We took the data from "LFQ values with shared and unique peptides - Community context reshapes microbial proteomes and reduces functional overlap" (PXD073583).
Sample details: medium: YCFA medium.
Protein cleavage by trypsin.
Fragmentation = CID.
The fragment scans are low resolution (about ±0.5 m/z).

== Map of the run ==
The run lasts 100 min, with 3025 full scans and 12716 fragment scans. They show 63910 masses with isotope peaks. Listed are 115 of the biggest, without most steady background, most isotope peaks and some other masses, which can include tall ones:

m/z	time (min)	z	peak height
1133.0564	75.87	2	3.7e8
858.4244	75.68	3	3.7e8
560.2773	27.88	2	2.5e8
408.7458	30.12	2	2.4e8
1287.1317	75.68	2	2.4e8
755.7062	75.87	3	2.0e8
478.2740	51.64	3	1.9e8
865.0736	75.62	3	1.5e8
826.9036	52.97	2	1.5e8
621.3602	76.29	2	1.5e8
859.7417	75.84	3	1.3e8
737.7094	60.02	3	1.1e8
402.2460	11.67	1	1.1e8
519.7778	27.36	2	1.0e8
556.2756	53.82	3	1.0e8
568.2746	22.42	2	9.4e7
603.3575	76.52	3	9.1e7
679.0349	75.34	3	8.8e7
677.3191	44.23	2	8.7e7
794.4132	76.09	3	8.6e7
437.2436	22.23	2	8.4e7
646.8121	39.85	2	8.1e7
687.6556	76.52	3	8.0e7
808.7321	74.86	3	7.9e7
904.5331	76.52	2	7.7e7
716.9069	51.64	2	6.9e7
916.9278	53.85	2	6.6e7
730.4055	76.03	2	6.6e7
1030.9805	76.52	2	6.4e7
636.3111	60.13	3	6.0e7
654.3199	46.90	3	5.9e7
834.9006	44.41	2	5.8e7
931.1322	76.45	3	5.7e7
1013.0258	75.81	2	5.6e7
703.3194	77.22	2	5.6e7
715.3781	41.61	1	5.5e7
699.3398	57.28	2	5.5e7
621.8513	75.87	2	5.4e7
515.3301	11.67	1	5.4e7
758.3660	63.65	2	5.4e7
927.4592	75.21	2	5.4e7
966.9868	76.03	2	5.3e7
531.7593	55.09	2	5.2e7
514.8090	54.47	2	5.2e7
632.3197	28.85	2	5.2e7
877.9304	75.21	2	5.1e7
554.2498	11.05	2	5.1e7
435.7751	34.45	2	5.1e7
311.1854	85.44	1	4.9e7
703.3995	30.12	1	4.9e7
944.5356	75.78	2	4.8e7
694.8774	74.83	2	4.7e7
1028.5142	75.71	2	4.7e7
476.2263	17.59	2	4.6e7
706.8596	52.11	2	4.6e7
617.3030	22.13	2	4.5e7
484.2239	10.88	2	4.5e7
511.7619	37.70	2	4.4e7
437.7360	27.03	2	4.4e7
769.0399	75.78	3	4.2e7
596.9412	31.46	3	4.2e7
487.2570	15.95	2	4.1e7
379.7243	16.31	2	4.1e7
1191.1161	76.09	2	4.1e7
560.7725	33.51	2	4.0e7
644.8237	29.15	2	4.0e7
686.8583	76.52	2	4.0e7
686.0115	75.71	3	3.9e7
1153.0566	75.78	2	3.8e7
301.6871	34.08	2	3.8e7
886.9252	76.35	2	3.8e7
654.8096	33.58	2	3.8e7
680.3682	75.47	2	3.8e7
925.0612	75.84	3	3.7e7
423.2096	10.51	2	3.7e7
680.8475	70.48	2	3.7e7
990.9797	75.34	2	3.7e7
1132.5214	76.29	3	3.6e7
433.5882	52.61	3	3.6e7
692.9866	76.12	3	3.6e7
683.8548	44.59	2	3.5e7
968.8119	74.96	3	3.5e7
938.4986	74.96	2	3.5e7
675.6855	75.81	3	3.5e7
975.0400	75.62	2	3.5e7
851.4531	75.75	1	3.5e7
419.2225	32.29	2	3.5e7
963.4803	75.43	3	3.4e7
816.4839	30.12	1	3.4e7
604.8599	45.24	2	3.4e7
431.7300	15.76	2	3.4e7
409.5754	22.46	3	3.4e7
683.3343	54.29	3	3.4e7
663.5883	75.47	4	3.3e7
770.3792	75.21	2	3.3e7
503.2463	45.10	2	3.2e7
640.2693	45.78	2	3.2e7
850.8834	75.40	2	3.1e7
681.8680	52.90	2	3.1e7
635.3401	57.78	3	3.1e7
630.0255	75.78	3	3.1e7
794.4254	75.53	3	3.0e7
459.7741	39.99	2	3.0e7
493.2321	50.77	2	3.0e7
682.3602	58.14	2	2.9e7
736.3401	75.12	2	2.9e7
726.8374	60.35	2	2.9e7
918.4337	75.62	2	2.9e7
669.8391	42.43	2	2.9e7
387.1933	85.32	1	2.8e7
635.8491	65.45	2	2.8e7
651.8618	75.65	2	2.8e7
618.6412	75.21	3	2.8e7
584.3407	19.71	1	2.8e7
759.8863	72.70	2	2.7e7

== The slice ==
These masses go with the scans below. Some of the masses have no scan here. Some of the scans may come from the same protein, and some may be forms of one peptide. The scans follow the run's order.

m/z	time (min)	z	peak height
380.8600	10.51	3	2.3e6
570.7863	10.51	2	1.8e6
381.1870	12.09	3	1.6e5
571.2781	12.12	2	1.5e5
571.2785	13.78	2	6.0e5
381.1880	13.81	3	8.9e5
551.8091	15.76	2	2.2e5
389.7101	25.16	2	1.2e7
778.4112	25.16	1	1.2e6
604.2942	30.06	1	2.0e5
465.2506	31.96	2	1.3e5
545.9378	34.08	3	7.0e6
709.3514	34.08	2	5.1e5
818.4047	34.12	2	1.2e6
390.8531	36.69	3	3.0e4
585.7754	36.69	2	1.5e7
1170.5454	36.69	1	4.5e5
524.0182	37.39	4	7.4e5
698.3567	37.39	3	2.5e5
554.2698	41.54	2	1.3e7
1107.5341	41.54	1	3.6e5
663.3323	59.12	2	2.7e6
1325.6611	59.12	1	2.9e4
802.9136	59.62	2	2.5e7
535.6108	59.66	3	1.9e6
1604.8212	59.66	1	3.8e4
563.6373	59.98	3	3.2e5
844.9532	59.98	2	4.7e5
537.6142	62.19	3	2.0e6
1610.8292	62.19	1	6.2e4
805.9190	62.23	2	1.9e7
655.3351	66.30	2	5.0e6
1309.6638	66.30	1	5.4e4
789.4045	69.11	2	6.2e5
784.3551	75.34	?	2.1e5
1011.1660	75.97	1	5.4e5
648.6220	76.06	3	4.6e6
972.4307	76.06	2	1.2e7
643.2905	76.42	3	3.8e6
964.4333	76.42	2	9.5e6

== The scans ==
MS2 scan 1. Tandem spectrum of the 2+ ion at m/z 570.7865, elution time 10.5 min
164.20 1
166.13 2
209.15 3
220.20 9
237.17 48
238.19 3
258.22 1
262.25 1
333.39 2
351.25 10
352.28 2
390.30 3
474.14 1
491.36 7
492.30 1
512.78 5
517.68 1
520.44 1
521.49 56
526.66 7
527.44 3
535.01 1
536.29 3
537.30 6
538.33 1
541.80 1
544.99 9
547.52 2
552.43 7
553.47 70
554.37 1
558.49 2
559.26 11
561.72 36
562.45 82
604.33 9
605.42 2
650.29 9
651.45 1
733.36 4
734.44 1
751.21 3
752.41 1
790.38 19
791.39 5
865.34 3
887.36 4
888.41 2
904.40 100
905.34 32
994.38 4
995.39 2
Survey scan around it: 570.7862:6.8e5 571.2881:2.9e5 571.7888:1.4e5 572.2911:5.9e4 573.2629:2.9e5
Fragment matches:
* 491.36 = y4
* 604.33 = y5
* 790.38 = y7
* 904.40 = y8
* 521.49 = y9^2
* 237.17 = b2
* 351.25 = b3
* 537.30 = b5
* 650.29 = b6
* 865.34 = b8
* 994.38 = b9
* 887.36 = y8-NH3
* 220.20 = b2-NH3
* 209.15 = a2
* 561.72 = p-H2O^2
* 352.28 = b3+i
* 492.30 = y4+i
* 538.33 = b5+i
* 605.42 = y5+i
* 651.45 = b6+i
* 791.39 = y7+i
* 888.41 = y8-NH3+i
* 905.34 = y8+i
* 995.39 = b9+i
Best hit: VHNGEITNEK (confidence 0.99)
Source protein: Glucose-6-phosphate isomerase (pgi, A0A1M5WR47, Butyrivibrio fibrisolvens)

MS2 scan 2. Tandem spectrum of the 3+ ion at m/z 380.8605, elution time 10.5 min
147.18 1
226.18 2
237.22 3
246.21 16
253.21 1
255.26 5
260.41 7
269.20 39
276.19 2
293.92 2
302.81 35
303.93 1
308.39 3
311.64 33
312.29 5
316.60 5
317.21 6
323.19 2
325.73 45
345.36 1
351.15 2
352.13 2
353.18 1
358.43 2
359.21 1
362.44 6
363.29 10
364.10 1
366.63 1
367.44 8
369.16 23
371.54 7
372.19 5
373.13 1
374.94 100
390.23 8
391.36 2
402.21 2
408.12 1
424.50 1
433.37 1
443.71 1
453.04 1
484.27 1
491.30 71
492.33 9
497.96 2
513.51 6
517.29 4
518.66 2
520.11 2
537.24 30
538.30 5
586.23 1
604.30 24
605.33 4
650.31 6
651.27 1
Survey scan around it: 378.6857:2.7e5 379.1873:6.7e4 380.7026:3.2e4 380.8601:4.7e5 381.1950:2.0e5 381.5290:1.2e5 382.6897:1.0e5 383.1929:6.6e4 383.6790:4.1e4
Same neutral mass as scan 1, at another charge and at about the same time. Recurring here: that scan's b2, b3, b5, b6, y4 and y5.
Fragment matches:
* 276.19 = y2
* 390.23 = y3
* 491.30 = y4
* 246.21 = y4^2
* 604.30 = y5
* 302.81 = y5^2
* 237.22 = b2
* 351.15 = b3
* 537.24 = b5
* 269.20 = b5^2
* 650.31 = b6
* 325.73 = b6^2
* 497.96 = b9^2
* 372.19 = y3-H2O
* 323.19 = a3
* 374.94 = p-H2O^3
* 373.13 = y3-H2O+i
* 391.36 = y3+i
* 492.33 = y4+i
* 538.30 = b5+i
* 605.33 = y5+i
* 651.27 = b6+i
Best hit: VHNGEITNEK (confidence 0.99)
Source protein: Glucose-6-phosphate isomerase (pgi, A0A1M5WR47, Butyrivibrio fibrisolvens)

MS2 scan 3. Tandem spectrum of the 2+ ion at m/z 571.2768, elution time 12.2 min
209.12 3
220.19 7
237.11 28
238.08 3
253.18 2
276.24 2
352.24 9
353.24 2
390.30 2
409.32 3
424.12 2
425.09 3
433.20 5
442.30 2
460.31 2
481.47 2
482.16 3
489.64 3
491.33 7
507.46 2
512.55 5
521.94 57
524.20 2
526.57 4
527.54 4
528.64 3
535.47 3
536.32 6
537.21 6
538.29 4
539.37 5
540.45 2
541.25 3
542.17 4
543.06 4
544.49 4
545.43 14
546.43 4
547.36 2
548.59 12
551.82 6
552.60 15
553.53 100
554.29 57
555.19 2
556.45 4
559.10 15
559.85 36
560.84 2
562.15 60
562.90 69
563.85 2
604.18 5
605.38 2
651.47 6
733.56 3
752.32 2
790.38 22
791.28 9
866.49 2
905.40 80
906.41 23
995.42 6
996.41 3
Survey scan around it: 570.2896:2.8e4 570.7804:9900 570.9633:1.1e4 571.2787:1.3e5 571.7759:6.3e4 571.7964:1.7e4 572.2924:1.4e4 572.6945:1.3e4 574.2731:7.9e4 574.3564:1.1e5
Compared with scan 2, the neutral mass is about 0.98 Da heavier. Shared peaks include that scan's b2, y2, y3, y4 and y5.
Fragment matches:
* 276.24 = y2
* 390.30 = y3
* 491.33 = y4
* 604.18 = y5
* 790.38 = y7
* 905.40 = y8
* 521.94 = y9^2
* 237.11 = b2
* 352.24 = b3
* 409.32 = b4
* 651.47 = b6
* 752.32 = b7
* 866.49 = b8
* 995.42 = b9
* 209.12 = a2
* 562.15 = p-H2O^2
* 353.24 = b3+i
* 791.28 = y7+i
* 906.41 = y8+i
* 996.41 = b9+i
Best hit: VHN[Deamidated]GEITNEK (confidence 0.99)
Source protein: Glucose-6-phosphate isomerase (pgi, A0A1M5WR47, Butyrivibrio fibrisolvens)

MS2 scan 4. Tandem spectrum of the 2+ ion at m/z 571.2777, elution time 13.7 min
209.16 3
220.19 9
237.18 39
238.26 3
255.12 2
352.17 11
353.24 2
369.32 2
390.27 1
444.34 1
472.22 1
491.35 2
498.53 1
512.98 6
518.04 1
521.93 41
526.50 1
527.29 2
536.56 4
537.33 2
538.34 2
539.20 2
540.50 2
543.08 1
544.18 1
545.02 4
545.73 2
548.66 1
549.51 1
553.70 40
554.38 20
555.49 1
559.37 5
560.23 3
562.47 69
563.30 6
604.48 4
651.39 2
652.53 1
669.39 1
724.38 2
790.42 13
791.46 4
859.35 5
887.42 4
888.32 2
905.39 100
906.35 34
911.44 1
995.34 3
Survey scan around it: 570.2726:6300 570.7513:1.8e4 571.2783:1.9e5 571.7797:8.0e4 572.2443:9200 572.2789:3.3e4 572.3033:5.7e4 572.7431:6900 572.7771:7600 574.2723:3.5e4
The same precursor as scan 3, but 2 min later. Recurring here: that scan's b2, b3, b6, b9, y5, y7, y8 and y9^2.
Fragment matches:
* 604.48 = y5
* 790.42 = y7
* 905.39 = y8
* 521.93 = y9^2
* 237.18 = b2
* 352.17 = b3
* 538.34 = b5
* 651.39 = b6
* 995.34 = b9
* 887.42 = y8-H2O
* 220.19 = b2-NH3
* 209.16 = a2
* 562.47 = p-H2O^2
* 353.24 = b3+i
* 652.53 = b6+i
* 791.46 = y7+i
* 906.35 = y8+i
Best hit: VHN[Deamidated]GEITNEK (confidence 0.99)
Source protein: Glucose-6-phosphate isomerase (pgi, A0A1M5WR47, Butyrivibrio fibrisolvens)

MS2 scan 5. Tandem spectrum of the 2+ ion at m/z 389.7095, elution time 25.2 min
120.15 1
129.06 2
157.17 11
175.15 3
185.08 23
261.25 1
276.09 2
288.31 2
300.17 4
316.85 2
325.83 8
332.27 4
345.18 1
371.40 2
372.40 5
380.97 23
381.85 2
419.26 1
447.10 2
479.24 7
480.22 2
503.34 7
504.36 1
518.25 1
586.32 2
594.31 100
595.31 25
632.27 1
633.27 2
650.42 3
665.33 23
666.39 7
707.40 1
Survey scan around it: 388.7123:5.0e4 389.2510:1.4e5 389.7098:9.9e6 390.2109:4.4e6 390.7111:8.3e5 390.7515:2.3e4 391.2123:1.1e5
Fragment matches:
* 332.27 = y3
* 479.24 = y4
* 594.31 = y5
* 665.33 = y6
* 185.08 = b2
* 300.17 = b3
* 518.25 = b5
* 632.27 = b6
* 157.17 = a2
* 380.97 = p-H2O^2
* 480.22 = y4+i
* 595.31 = y5+i
* 666.39 = y6+i
Best hit: IADFANK (confidence 0.99)
Source protein: Glucose-6-phosphate isomerase (pgi, A0A1M5WR47, Butyrivibrio fibrisolvens)

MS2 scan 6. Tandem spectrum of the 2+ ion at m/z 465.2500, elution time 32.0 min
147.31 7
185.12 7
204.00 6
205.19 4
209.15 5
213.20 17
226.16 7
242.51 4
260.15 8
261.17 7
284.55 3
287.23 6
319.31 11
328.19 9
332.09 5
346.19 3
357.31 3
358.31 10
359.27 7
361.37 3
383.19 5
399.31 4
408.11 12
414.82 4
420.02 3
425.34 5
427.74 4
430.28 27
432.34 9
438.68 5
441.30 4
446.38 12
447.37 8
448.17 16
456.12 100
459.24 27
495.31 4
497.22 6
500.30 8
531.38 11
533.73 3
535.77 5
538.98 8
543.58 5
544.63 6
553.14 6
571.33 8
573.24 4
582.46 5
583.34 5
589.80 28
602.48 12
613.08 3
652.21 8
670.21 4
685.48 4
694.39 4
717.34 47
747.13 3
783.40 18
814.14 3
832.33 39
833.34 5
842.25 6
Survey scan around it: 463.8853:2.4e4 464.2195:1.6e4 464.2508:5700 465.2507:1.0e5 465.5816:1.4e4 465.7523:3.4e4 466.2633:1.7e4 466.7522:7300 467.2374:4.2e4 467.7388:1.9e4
Fragment matches:
* 147.31 = y1
* 260.15 = y2
* 430.28 = y4
* 531.38 = y5
* 602.48 = y6
* 717.34 = y7
* 832.33 = y8
* 213.20 = b2
* 328.19 = b3
* 399.31 = b4
* 500.30 = b5
* 571.33 = b6
* 670.21 = b7
* 783.40 = b8
* 185.12 = a2
* 456.12 = p-H2O^2
* 833.34 = y8+i
Best hit: PDDATAVLK (confidence 0.99)
Source protein: Glucose-6-phosphate isomerase (pgi, A0A1M5WR47, Butyrivibrio fibrisolvens)

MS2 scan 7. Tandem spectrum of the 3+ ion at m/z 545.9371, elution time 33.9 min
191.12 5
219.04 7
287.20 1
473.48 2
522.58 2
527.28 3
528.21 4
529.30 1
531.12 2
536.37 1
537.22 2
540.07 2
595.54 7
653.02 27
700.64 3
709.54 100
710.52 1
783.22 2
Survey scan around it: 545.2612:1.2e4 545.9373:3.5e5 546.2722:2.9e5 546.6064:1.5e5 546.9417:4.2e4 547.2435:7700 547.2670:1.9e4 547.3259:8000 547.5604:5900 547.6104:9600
Fragment matches:
* 595.54 = y12^2
* 653.02 = y13^2
* 709.54 = y14^2
* 783.22 = y15^2
* 219.04 = b2
* 191.12 = a2
Best hit: AFLDGAAAEDKNATNK (confidence 0.90)
Source protein: Glucose-6-phosphate isomerase (pgi, A0A1M5WR47, Butyrivibrio fibrisolvens)

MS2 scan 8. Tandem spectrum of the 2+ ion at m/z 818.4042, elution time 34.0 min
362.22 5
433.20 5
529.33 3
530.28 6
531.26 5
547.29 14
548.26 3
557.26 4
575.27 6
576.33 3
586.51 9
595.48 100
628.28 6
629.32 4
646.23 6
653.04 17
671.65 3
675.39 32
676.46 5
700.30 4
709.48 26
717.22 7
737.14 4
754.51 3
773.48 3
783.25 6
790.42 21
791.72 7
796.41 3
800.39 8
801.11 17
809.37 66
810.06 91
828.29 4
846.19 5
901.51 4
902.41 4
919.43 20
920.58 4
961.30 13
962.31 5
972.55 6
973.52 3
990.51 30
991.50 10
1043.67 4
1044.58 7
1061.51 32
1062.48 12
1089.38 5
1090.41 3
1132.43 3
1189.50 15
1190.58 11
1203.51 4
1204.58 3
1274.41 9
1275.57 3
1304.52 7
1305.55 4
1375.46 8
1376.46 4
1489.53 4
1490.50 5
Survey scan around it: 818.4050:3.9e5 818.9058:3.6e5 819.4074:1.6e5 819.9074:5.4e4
Same neutral mass as scan 7, at another charge and at about the same time. Recurring here: scan 7's y12^2, y13^2 and y14^2.
Fragment matches:
* 362.22 = y3
* 433.20 = y4
* 547.29 = y5
* 675.39 = y6
* 790.42 = y7
* 919.43 = y8
* 990.51 = y9
* 1061.51 = y10
* 1132.43 = y11
* 1189.50 = y12
* 595.48 = y12^2
* 1304.52 = y13
* 653.04 = y13^2
* 709.48 = y14^2
* 575.27 = b6
* 646.23 = b7
* 717.22 = b8
* 846.19 = b9
* 961.30 = b10
* 1089.38 = b11
* 1203.51 = b12
* 1274.41 = b13
* 1375.46 = b14
* 1489.53 = b15
* 529.33 = y5-H2O
* 530.28 = y5-NH3
* 773.48 = y7-NH3
* 901.51 = y8-H2O
* 972.55 = y9-H2O
* 1044.58 = y10-NH3
* 586.51 = y12-H2O^2
* 557.26 = b6-H2O
* 628.28 = b7-H2O
* 828.29 = b9-H2O
* 809.37 = p-H2O^2
* 548.26 = y5+i
* 576.33 = b6+i
* 676.46 = y6+i
* 920.58 = y8+i
* 962.31 = b10+i
* 991.50 = y9+i
* 1062.48 = y10+i
* 1090.41 = b11+i
* 1190.58 = y12+i
* 1204.58 = b12+i
* 1275.57 = b13+i
* 1305.55 = y13+i
* 1376.46 = b14+i
Best hit: AFLDGAAAEDKNATNK (confidence 0.99)
Source protein: Glucose-6-phosphate isomerase (pgi, A0A1M5WR47, Butyrivibrio fibrisolvens)

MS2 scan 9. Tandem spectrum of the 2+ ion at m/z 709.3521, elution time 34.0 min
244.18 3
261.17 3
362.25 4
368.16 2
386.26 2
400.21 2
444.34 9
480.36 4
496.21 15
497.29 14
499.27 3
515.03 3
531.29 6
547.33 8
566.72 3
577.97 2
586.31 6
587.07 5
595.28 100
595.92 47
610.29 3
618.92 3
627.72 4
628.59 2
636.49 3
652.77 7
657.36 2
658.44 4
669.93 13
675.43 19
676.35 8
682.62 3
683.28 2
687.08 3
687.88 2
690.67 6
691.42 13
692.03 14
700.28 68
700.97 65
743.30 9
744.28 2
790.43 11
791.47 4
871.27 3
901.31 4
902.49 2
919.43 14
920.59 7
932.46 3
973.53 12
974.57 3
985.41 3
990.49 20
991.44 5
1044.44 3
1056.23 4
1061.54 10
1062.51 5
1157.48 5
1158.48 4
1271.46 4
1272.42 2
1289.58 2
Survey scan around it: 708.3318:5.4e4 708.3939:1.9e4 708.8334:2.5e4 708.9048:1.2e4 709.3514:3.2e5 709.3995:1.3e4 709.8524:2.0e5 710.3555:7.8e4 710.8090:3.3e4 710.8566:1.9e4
Against scan 8, the neutral mass is about 218.10 Da lighter. The peaks in common include that scan's y3, y5, y6, y7, y8, y9, y10 and y12^2. Moved by the same mass: that scan's b8 to 499.27 (b6 here), b10 to 743.30 (b8 here), b12 to 985.41 (b10 here), b14 to 1157.48 (b12 here), b15 to 1271.46 (b13 here).
Fragment matches:
* 261.17 = y2
* 362.25 = y3
* 547.33 = y5
* 675.43 = y6
* 790.43 = y7
* 919.43 = y8
* 990.49 = y9
* 496.21 = y9^2
* 1061.54 = y10
* 531.29 = y10^2
* 595.28 = y12^2
* 499.27 = b6
* 743.30 = b8
* 985.41 = b10
* 1157.48 = b12
* 1271.46 = b13
* 244.18 = y2-NH3
* 657.36 = y6-H2O
* 658.44 = y6-NH3
* 973.53 = y9-NH3
* 1044.44 = y10-NH3
* 610.29 = b7-H2O
* 400.21 = a5
* 700.28 = p-H2O^2
* 676.35 = y6+i
* 744.28 = b8+i
* 791.47 = y7+i
* 920.59 = y8+i
* 974.57 = y9-NH3+i
* 991.44 = y9+i
* 1062.51 = y10+i
* 1158.48 = b12+i
* 1272.42 = b13+i
Best hit: LDGAAAEDKNATNK (confidence 0.99)
Source protein: Glucose-6-phosphate isomerase (pgi, A0A1M5WR47, Butyrivibrio fibrisolvens)

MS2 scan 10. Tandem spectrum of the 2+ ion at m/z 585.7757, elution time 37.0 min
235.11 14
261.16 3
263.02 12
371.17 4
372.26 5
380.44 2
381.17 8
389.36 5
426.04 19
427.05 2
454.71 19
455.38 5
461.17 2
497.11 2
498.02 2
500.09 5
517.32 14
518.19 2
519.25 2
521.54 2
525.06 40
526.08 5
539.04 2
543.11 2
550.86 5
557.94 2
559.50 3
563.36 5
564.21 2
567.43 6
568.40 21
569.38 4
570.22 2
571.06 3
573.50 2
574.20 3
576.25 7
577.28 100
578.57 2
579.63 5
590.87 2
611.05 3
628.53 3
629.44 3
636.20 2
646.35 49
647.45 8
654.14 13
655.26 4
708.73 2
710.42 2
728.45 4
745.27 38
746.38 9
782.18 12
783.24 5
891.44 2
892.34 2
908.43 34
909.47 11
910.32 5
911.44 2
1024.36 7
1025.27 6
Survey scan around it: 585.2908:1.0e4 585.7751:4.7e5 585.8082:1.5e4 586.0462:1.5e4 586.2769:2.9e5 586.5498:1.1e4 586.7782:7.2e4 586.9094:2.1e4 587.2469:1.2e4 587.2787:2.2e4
Fragment matches:
* 261.16 = y2
* 517.32 = y4
* 646.35 = y5
* 745.27 = y6
* 908.43 = y7
* 454.71 = y7^2
* 263.02 = b2
* 426.04 = b3
* 525.06 = b4
* 654.14 = b5
* 782.18 = b6
* 1024.36 = b8
* 371.17 = y3-H2O
* 500.09 = y4-NH3
* 892.34 = b7-H2O
* 235.11 = a2
* 427.05 = b3+i
* 518.19 = y4+i
* 526.08 = b4+i
* 647.45 = y5+i
* 655.26 = b5+i
* 746.38 = y6+i
* 783.24 = b6+i
* 909.47 = y7+i
Best hit: DFYVEQQNK (confidence 0.99)
Source protein: Glucose-6-phosphate isomerase (pgi, A0A1M5WR47, Butyrivibrio fibrisolvens)

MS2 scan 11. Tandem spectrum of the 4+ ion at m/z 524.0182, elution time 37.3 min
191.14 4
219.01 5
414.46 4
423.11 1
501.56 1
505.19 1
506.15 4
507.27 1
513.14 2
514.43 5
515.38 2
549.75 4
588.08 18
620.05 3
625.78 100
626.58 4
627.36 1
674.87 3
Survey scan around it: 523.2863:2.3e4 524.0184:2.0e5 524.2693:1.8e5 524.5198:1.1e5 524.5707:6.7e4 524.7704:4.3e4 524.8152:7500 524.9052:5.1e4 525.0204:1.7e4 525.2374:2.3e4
Fragment matches:
* 549.75 = y16^3
* 588.08 = y17^3
* 625.78 = y18^3
* 674.87 = y19^3
* 219.01 = b2
* 191.14 = a2
Best hit: AFLDGAAAEDKNATNKDLTK (confidence 0.90)
Source protein: Glucose-6-phosphate isomerase (pgi, A0A1M5WR47, Butyrivibrio fibrisolvens)

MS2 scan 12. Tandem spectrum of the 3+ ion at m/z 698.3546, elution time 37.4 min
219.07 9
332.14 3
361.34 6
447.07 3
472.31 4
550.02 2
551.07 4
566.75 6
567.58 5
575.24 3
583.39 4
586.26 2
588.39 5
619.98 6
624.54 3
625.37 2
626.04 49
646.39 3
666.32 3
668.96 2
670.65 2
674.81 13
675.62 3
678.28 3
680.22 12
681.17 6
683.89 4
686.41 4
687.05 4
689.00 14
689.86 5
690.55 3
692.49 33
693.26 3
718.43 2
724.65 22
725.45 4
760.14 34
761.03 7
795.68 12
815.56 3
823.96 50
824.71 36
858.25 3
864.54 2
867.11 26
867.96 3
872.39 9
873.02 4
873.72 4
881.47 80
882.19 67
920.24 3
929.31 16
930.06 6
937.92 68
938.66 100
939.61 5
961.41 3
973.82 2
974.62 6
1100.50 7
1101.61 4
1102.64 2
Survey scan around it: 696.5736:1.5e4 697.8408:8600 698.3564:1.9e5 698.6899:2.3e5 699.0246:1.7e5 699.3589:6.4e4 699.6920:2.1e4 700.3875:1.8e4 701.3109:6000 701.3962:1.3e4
Same neutral mass as scan 11, at another charge and at about the same time. Shared peaks include scan 11's b2, y18^3 and y19^3.
Fragment matches:
* 361.34 = y3
* 718.43 = y6
* 624.54 = y11^2
* 689.00 = y12^2
* 724.65 = y13^2
* 760.14 = y14^2
* 795.68 = y15^2
* 823.96 = y16^2
* 881.47 = y17^2
* 937.92 = y18^2
* 626.04 = y18^3
* 674.81 = y19^3
* 219.07 = b2
* 332.14 = b3
* 575.24 = b6
* 646.39 = b7
* 961.41 = b10
* 867.11 = b17^2
* 872.39 = y8-H2O or y17-H2O^2
* 929.31 = y18-H2O^2 or y18-NH3^2
* 692.49 = p-H2O^3
Best hit: AFLDGAAAEDKNATNKDLTK (confidence 0.99)
Source protein: Glucose-6-phosphate isomerase (pgi, A0A1M5WR47, Butyrivibrio fibrisolvens)

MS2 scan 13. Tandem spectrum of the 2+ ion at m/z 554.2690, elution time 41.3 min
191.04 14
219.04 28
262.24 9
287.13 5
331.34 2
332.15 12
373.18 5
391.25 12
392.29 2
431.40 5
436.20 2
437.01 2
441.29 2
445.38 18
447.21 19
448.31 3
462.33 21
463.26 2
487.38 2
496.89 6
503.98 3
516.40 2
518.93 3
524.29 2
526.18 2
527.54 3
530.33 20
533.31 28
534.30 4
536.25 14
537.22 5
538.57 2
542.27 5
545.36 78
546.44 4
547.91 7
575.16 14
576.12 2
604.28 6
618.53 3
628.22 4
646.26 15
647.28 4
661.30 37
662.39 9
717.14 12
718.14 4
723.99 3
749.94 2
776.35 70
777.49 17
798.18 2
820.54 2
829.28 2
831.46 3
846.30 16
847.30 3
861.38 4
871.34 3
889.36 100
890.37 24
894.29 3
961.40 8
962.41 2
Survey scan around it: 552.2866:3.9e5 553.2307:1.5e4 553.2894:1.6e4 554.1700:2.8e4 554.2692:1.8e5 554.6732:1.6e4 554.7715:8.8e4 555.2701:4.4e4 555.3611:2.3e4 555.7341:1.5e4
Compared with scan 7, this peptide measures about 528.27 Da lighter. The peaks in common include that scan's b2. Moved by the same mass, divided by the ion's charge: scan 7's y14^2 to 445.38 (y9^2 here), y15^2 to 518.93 (y10^2 here).
Fragment matches:
* 262.24 = y2
* 391.25 = y3
* 462.33 = y4
* 533.31 = y5
* 604.28 = y6
* 661.30 = y7
* 776.35 = y8
* 889.36 = y9
* 445.38 = y9^2
* 518.93 = y10^2
* 219.04 = b2
* 332.15 = b3
* 447.21 = b4
* 575.16 = b6
* 646.26 = b7
* 717.14 = b8
* 846.30 = b9
* 961.40 = b10
* 373.18 = y3-H2O
* 871.34 = y9-H2O
* 628.22 = b7-H2O
* 191.04 = a2
* 545.36 = p-H2O^2
* 392.29 = y3+i
* 448.31 = b4+i
* 463.26 = y4+i
* 534.30 = y5+i
* 576.12 = b6+i
* 647.28 = b7+i
* 662.39 = y7+i
* 718.14 = b8+i
* 777.49 = y8+i
* 847.30 = b9+i
* 890.37 = y9+i
* 962.41 = b10+i
Best hit: AFLDGAAAEDK (confidence 0.99)
Source protein: Glucose-6-phosphate isomerase (pgi, A0A1M5WR47, Butyrivibrio fibrisolvens)

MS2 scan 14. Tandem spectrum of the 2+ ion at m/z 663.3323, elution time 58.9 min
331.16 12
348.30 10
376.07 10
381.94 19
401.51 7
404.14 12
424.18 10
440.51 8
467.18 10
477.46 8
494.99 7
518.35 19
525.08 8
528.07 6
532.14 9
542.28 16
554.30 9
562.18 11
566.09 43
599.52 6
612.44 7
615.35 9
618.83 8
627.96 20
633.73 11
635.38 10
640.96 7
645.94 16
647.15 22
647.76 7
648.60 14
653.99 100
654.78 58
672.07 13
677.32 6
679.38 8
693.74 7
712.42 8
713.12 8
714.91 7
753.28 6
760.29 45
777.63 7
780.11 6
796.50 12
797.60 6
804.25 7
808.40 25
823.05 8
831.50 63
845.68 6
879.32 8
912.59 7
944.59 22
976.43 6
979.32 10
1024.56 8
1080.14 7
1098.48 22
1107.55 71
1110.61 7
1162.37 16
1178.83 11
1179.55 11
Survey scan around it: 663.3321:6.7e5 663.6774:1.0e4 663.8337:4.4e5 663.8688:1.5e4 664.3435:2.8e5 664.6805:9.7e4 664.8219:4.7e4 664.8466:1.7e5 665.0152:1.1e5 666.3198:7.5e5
Fragment matches:
* 404.14 = y3
* 518.35 = y4
* 647.15 = y5
* 760.29 = y6
* 831.50 = y7
* 944.59 = y8
* 1107.55 = y9
* 554.30 = y9^2
* 627.96 = y10^2
* 381.94 = b3
* 566.09 = b5
* 679.38 = b6
* 808.40 = b7
* 1179.55 = b10
* 467.18 = a4
* 653.99 = p-H2O^2
Best hit: AM[Oxidation]YLALENWAK (confidence 0.99)
Source protein: Glucose-6-phosphate isomerase (pgi, A0A1M5WR47, Butyrivibrio fibrisolvens)

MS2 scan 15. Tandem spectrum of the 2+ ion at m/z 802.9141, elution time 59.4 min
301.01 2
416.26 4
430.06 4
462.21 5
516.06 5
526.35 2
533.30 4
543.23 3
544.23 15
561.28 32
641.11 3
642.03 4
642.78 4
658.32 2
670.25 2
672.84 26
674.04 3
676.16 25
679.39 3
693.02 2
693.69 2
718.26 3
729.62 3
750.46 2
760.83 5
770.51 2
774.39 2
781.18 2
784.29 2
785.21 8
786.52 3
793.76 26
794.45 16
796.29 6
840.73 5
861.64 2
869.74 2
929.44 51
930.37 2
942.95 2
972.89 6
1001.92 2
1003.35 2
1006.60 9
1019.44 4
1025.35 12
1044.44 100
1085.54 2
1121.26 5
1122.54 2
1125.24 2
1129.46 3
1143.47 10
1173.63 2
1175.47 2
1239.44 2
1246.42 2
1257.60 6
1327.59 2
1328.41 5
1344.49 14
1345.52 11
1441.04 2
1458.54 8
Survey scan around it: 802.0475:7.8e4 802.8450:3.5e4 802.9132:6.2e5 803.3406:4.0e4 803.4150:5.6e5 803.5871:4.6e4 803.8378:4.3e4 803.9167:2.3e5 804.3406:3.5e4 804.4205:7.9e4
Relative to scan 6, the neutral mass is about 675.33 Da heavier. Shared peaks include that scan's y4. Shifted by that mass: that scan's b3 to 1003.35 (b9 here), b5 to 1175.47 (b11 here), b6 to 1246.42 (b12 here), b8 to 1458.54 (b14 here).
Fragment matches:
* 430.06 = y4
* 929.44 = y9
* 1044.44 = y10
* 1143.47 = y11
* 1257.60 = y12
* 1344.49 = y13
* 672.84 = y13^2
* 462.21 = b4
* 561.28 = b5
* 676.16 = b6
* 1003.35 = b9
* 1175.47 = b11
* 1246.42 = b12
* 1458.54 = b14
* 543.23 = b5-H2O
* 544.23 = b5-NH3
* 658.32 = b6-H2O
* 1328.41 = b13-NH3
* 533.30 = a5
* 793.76 = p-H2O^2
* 930.37 = y9+i
Best hit: FISNVDPDDATAVLK (confidence 0.99)
Source protein: Glucose-6-phosphate isomerase (pgi, A0A1M5WR47, Butyrivibrio fibrisolvens)

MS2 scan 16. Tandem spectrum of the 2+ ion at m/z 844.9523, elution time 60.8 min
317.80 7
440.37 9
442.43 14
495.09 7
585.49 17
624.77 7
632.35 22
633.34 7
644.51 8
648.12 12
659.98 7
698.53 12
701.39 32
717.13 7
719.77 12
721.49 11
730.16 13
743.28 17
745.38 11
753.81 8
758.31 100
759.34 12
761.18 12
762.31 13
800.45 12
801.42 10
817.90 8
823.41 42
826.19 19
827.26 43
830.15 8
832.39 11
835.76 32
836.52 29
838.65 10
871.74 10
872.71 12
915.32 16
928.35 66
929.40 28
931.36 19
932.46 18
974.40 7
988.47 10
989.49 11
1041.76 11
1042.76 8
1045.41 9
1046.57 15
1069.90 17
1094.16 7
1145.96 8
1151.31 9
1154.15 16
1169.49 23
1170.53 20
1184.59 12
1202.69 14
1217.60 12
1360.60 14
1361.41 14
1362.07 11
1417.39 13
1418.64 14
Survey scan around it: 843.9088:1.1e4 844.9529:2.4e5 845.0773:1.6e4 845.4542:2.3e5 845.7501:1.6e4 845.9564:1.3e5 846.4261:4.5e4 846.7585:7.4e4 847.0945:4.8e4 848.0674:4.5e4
Fragment matches:
* 701.39 = y7
* 758.31 = y8
* 928.35 = y10
* 1169.49 = y12
* 585.49 = y12^2
* 648.12 = b6
* 761.18 = b7
* 931.36 = b9
* 988.47 = b10
* 1045.41 = b11
* 1360.60 = b14
* 743.28 = b7-H2O
* 835.76 = p-H2O^2
* 759.34 = y8+i
* 929.40 = y10+i
* 1170.53 = y12+i
* 1361.41 = b14+i
Best hit: FTTAVQIGIGGSDLGPR (confidence 0.99)
Source protein: Glucose-6-phosphate isomerase (pgi, A0A1M5WR47, Butyrivibrio fibrisolvens)

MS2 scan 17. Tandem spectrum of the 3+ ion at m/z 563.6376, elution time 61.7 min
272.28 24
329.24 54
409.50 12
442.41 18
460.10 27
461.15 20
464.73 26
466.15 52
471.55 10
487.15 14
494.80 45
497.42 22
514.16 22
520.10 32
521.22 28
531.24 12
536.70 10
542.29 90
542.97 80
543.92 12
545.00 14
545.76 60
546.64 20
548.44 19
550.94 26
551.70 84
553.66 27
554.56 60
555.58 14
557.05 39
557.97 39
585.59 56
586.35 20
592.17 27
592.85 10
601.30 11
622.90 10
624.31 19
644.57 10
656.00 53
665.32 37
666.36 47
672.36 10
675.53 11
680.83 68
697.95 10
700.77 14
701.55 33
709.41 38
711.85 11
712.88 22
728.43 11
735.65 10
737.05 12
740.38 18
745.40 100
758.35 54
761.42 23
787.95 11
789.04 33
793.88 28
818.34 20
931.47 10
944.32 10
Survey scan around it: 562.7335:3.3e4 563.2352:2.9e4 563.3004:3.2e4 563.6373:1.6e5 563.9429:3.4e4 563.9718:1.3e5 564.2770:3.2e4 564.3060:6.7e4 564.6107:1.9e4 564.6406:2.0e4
Same neutral mass as scan 16, at another charge. Recurring here: scan 16's b7, b9, y7, y8 and y12^2.
Fragment matches:
* 272.28 = y2
* 329.24 = y3
* 442.41 = y4
* 557.05 = y5
* 701.55 = y7
* 758.35 = y8
* 464.73 = y10^2
* 585.59 = y12^2
* 520.10 = b5
* 761.42 = b7
* 818.34 = b8
* 931.47 = b9
* 466.15 = b9^2
* 494.80 = b10^2
* 624.31 = b13^2
* 680.83 = b14^2
* 709.41 = b15^2
Best hit: FTTAVQIGIGGSDLGPR (confidence 0.99)
Source protein: Glucose-6-phosphate isomerase (pgi, A0A1M5WR47, Butyrivibrio fibrisolvens)

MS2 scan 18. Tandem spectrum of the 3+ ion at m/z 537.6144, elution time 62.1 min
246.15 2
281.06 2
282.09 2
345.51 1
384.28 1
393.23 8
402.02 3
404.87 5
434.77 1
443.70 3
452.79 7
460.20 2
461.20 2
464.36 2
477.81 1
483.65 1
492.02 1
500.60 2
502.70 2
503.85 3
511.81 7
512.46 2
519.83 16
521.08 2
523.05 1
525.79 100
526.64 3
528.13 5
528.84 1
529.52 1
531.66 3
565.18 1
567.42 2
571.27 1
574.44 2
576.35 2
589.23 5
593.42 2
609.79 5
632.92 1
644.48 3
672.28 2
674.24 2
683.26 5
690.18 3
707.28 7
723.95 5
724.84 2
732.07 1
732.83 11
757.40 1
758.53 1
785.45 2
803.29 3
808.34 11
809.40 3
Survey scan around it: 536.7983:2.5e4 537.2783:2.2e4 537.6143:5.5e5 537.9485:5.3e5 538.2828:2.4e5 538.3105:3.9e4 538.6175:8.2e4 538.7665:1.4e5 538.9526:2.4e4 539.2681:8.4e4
Fragment matches:
* 393.23 = y3
* 707.28 = y6
* 808.34 = y7
* 404.87 = y7^2
* 511.81 = y9^2
* 589.23 = b6
* 803.29 = b8
* 609.79 = b12^2
* 732.83 = b14^2
* 443.70 = b9-H2O^2
* 809.40 = y7+i
Best hit: SGTTLETLTNEAFVK (confidence 0.99)
Source protein: Glucose-6-phosphate isomerase (pgi, A0A1M5WR47, Butyrivibrio fibrisolvens)

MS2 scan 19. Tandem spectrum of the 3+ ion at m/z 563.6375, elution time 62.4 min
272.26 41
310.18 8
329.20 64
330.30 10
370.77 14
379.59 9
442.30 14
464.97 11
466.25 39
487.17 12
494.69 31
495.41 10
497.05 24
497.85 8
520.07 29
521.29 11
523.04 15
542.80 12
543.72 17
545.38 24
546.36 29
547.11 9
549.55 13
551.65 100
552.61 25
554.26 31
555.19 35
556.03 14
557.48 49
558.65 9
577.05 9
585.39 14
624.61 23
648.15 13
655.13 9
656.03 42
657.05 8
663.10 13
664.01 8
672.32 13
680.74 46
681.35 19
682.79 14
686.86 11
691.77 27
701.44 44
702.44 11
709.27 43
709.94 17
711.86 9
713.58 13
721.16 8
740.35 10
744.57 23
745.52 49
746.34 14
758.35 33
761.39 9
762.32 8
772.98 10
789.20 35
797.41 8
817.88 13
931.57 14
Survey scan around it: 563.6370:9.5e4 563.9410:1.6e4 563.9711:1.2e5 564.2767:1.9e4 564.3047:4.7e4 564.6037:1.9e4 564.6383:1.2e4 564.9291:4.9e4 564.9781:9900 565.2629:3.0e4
Same precursor as scan 17. Shared peaks include scan 17's y2, y3, y4, y5, y7, y8, y10^2 and y12^2.
Fragment matches:
* 272.26 = y2
* 329.20 = y3
* 442.30 = y4
* 557.48 = y5
* 701.44 = y7
* 758.35 = y8
* 464.97 = y10^2
* 585.39 = y12^2
* 721.16 = y15^2
* 761.39 = b7
* 931.57 = b9
* 466.25 = b9^2
* 494.69 = b10^2
* 624.61 = b13^2
* 680.74 = b14^2
* 709.27 = b15^2
* 558.65 = y5+i
* 702.44 = y7+i
Best hit: FTTAVQIGIGGSDLGPR (confidence 0.99)
Source protein: Glucose-6-phosphate isomerase (pgi, A0A1M5WR47, Butyrivibrio fibrisolvens)

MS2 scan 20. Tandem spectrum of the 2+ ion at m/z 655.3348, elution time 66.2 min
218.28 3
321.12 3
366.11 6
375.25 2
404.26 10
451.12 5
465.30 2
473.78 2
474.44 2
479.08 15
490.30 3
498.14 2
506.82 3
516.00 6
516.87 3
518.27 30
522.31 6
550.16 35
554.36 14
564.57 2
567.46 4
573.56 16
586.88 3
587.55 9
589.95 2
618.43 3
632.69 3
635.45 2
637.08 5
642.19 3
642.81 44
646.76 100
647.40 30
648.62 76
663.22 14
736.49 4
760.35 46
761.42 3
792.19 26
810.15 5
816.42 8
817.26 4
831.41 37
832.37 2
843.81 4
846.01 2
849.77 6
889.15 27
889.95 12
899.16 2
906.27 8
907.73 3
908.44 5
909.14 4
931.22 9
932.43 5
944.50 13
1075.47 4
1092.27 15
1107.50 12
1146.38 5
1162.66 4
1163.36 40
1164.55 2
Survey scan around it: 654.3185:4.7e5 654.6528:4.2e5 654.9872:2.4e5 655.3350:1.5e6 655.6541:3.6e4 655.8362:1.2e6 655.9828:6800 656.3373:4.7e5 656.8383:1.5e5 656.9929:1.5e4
Relative to scan 14, the neutral mass is about 16.00 Da lighter. Shared peaks include that scan's y3, y4, y5, y6, y7, y8, y9 and y9^2. Shifted by that mass: scan 14's b3 to 366.11, b5 to 550.16, b6 to 663.22, b7 to 792.19, b10 to 1163.36.
Fragment matches:
* 404.26 = y3
* 518.27 = y4
* 647.40 = y5
* 760.35 = y6
* 831.41 = y7
* 944.50 = y8
* 1107.50 = y9
* 554.36 = y9^2
* 366.11 = b3
* 479.08 = b4
* 550.16 = b5
* 663.22 = b6
* 792.19 = b7
* 906.27 = b8
* 1092.27 = b9
* 1163.36 = b10
* 889.15 = b8-NH3
* 1075.47 = b9-NH3
* 1146.38 = b10-NH3
* 451.12 = a4
* 761.42 = y6+i
* 832.37 = y7+i
* 1164.55 = b10+i
Best hit: AMYLALENWAK (confidence 0.99)
Source protein: Glucose-6-phosphate isomerase (pgi, A0A1M5WR47, Butyrivibrio fibrisolvens)

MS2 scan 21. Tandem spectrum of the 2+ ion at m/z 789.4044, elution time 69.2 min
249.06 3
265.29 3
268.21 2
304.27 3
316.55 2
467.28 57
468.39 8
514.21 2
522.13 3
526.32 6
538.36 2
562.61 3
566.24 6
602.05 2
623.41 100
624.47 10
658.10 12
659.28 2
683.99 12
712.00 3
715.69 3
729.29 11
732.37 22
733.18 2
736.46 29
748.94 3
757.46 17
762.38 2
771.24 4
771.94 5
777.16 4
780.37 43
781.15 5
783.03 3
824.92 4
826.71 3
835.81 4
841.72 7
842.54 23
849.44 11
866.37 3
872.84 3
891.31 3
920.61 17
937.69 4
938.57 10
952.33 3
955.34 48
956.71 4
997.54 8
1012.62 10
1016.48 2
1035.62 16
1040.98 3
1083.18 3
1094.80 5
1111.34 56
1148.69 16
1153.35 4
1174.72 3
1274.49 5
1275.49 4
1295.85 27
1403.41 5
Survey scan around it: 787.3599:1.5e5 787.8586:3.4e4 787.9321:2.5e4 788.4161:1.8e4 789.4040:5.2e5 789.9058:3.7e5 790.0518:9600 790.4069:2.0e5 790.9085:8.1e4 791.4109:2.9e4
Fragment matches:
* 304.27 = y2
* 467.28 = y3
* 566.24 = y4
* 623.41 = y5
* 736.46 = y6
* 849.44 = y7
* 920.61 = y8
* 1035.62 = y9
* 1148.69 = y10
* 1295.85 = y11
* 683.99 = y12^2
* 732.37 = y13^2
* 658.10 = b6
* 729.29 = b7
* 842.54 = b8
* 955.34 = b9
* 1012.62 = b10
* 1111.34 = b11
* 265.29 = b3-H2O
* 526.32 = b5-NH3
* 938.57 = b9-NH3
* 780.37 = p-H2O^2
* 468.39 = y3+i
* 624.47 = y5+i
* 659.28 = b6+i
Best hit: NPAM[Oxidation]LDALIGVYER (confidence 0.99)
Source protein: Glucose-6-phosphate isomerase (pgi, A0A1M5WR47, Butyrivibrio fibrisolvens)

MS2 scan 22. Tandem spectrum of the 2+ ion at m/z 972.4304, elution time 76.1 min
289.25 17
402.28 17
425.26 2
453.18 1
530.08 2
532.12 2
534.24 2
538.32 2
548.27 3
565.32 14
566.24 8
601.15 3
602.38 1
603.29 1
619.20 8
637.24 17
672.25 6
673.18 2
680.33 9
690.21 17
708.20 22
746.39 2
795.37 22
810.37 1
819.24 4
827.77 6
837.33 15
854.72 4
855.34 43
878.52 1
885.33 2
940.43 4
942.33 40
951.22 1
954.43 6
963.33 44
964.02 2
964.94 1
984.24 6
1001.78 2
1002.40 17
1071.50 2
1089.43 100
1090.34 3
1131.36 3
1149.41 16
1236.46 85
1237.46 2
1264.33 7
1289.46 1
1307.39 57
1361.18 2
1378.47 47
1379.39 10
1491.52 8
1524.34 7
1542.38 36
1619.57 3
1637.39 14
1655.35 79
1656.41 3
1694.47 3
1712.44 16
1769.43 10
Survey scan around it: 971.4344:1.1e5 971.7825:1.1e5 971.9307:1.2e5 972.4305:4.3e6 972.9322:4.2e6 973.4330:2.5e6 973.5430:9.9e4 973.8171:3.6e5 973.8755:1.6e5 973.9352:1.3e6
Fragment matches:
* 289.25 = y3
* 402.28 = y4
* 565.32 = y5
* 680.33 = y6
* 795.37 = y7
* 942.33 = y8
* 1089.43 = y9
* 1236.46 = y10
* 1307.39 = y11
* 1378.47 = y12
* 1491.52 = y13
* 827.77 = y14^2
* 885.33 = y15^2
* 637.24 = b6
* 708.20 = b7
* 855.34 = b8
* 1002.40 = b9
* 1149.41 = b10
* 1264.33 = b11
* 1542.38 = b13
* 1655.35 = b14
* 1712.44 = b15
* 1289.46 = y11-H2O
* 619.20 = b6-H2O
* 690.21 = b7-H2O
* 837.33 = b8-H2O
* 984.24 = b9-H2O
* 1131.36 = b10-H2O
* 1524.34 = b13-H2O
* 1694.47 = b15-H2O
* 1769.43 = b16 or y15
* 963.33 = p-H2O^2
* 1090.34 = y9+i
* 1237.46 = y10+i
* 1656.41 = b14+i
Best hit: SSDYLAAFFM[Oxidation]DDYIGGR (confidence 0.99)
Source protein: Glucose-6-phosphate isomerase (pgi, A0A1M5WR47, Butyrivibrio fibrisolvens)

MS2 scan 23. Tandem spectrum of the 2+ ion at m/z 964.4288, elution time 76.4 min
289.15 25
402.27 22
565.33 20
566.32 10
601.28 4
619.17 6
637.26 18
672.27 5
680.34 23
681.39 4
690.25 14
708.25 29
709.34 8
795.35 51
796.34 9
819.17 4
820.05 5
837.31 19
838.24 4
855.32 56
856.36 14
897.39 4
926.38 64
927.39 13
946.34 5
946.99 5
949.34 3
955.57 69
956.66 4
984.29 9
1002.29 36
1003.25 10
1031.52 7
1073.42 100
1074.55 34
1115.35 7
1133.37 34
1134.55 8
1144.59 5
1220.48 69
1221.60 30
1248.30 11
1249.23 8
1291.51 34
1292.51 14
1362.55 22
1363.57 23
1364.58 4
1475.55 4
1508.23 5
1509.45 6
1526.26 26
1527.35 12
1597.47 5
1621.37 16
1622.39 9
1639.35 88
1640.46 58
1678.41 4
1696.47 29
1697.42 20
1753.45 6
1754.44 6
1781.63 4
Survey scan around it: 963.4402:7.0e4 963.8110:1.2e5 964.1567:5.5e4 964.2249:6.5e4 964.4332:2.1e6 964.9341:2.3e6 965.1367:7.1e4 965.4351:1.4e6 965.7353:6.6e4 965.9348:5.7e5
Compared with scan 22, the neutral mass is about 16.00 Da lighter. Shared peaks include that scan's b7, b8, b9, y3, y4, y5, y6 and y7. Shifted by that mass: scan 22's b10 to 1133.37, b11 to 1248.30, b14 to 1639.35, b15 to 1696.47, y8 to 926.38.
Fragment matches:
* 289.15 = y3
* 402.27 = y4
* 565.33 = y5
* 680.34 = y6
* 795.35 = y7
* 926.38 = y8
* 1073.42 = y9
* 1220.48 = y10
* 1291.51 = y11
* 1362.55 = y12
* 1475.55 = y13
* 820.05 = y14^2
* 637.26 = b6
* 708.25 = b7
* 855.32 = b8
* 1002.29 = b9
* 1133.37 = b10
* 1248.30 = b11
* 1363.57 = b12
* 1639.35 = b14
* 1696.47 = b15
* 619.17 = b6-H2O
* 690.25 = b7-H2O
* 837.31 = b8-H2O
* 984.29 = b9-H2O
* 1115.35 = b10-H2O
* 955.57 = p-H2O^2
* 681.39 = y6+i
* 709.34 = b7+i
* 796.34 = y7+i
* 838.24 = b8-H2O+i
* 856.36 = b8+i
* 927.39 = y8+i
* 1003.25 = b9+i
* 1074.55 = y9+i
* 1134.55 = b10+i
* 1221.60 = y10+i
* 1249.23 = b11+i
* 1292.51 = y11+i
* 1364.58 = b12+i
* 1640.46 = b14+i
* 1697.42 = b15+i
Best hit: SSDYLAAFFMDDYIGGR (confidence 0.99)
Source protein: Glucose-6-phosphate isomerase (pgi, A0A1M5WR47, Butyrivibrio fibrisolvens)

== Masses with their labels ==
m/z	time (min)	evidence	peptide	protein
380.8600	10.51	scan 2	VHNGEITNEK	pgi
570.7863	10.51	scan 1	VHNGEITNEK	pgi
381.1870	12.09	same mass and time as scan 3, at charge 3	VHN[Deamidated]GEITNEK	pgi
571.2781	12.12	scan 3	VHN[Deamidated]GEITNEK	pgi
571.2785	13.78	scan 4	VHN[Deamidated]GEITNEK	pgi
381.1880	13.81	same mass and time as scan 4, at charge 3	VHN[Deamidated]GEITNEK	pgi
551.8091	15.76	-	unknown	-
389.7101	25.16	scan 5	IADFANK	pgi
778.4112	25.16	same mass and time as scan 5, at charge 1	IADFANK	pgi
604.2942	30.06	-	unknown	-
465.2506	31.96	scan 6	PDDATAVLK	pgi
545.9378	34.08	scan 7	AFLDGAAAEDKNATNK	pgi
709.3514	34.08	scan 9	LDGAAAEDKNATNK	pgi
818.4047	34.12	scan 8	AFLDGAAAEDKNATNK	pgi
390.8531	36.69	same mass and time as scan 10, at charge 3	DFYVEQQNK	pgi
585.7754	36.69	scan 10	DFYVEQQNK	pgi
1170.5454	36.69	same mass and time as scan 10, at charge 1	DFYVEQQNK	pgi
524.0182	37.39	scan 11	AFLDGAAAEDKNATNKDLTK	pgi
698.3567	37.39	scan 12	AFLDGAAAEDKNATNKDLTK	pgi
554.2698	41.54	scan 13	AFLDGAAAEDK	pgi
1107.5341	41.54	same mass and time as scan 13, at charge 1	AFLDGAAAEDK	pgi
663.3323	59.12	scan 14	AM[Oxidation]YLALENWAK	pgi
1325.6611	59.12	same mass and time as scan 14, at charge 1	AM[Oxidation]YLALENWAK	pgi
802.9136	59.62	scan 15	FISNVDPDDATAVLK	pgi
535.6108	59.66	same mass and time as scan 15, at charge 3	FISNVDPDDATAVLK	pgi
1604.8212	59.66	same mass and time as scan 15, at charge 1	FISNVDPDDATAVLK	pgi
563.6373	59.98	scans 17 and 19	FTTAVQIGIGGSDLGPR	pgi
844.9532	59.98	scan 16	FTTAVQIGIGGSDLGPR	pgi
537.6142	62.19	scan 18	SGTTLETLTNEAFVK	pgi
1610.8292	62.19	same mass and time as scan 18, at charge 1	SGTTLETLTNEAFVK	pgi
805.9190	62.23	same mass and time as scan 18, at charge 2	SGTTLETLTNEAFVK	pgi
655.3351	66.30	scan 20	AMYLALENWAK	pgi
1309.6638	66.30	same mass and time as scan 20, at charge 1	AMYLALENWAK	pgi
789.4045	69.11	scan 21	NPAM[Oxidation]LDALIGVYER	pgi
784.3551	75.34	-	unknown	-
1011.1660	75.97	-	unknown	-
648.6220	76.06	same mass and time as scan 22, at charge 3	SSDYLAAFFM[Oxidation]DDYIGGR	pgi
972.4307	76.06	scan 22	SSDYLAAFFM[Oxidation]DDYIGGR	pgi
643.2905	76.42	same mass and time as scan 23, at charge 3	SSDYLAAFFMDDYIGGR	pgi
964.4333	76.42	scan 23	SSDYLAAFFMDDYIGGR	pgi

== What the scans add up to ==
- Scans 1, 2, 3, 4, 5, 6, 7, 8, 9, 10, 11, 12, 13, 14, 15, 16, 17, 18, 19, 20, 21, 22 and 23: 14 peptides of Glucose-6-phosphate isomerase (pgi, A0A1M5WR47, Butyrivibrio fibrisolvens). These scans cover residues 118-143, 147-174, 185-199, 214-228, 255-271 and 294-327 of its 527 residues.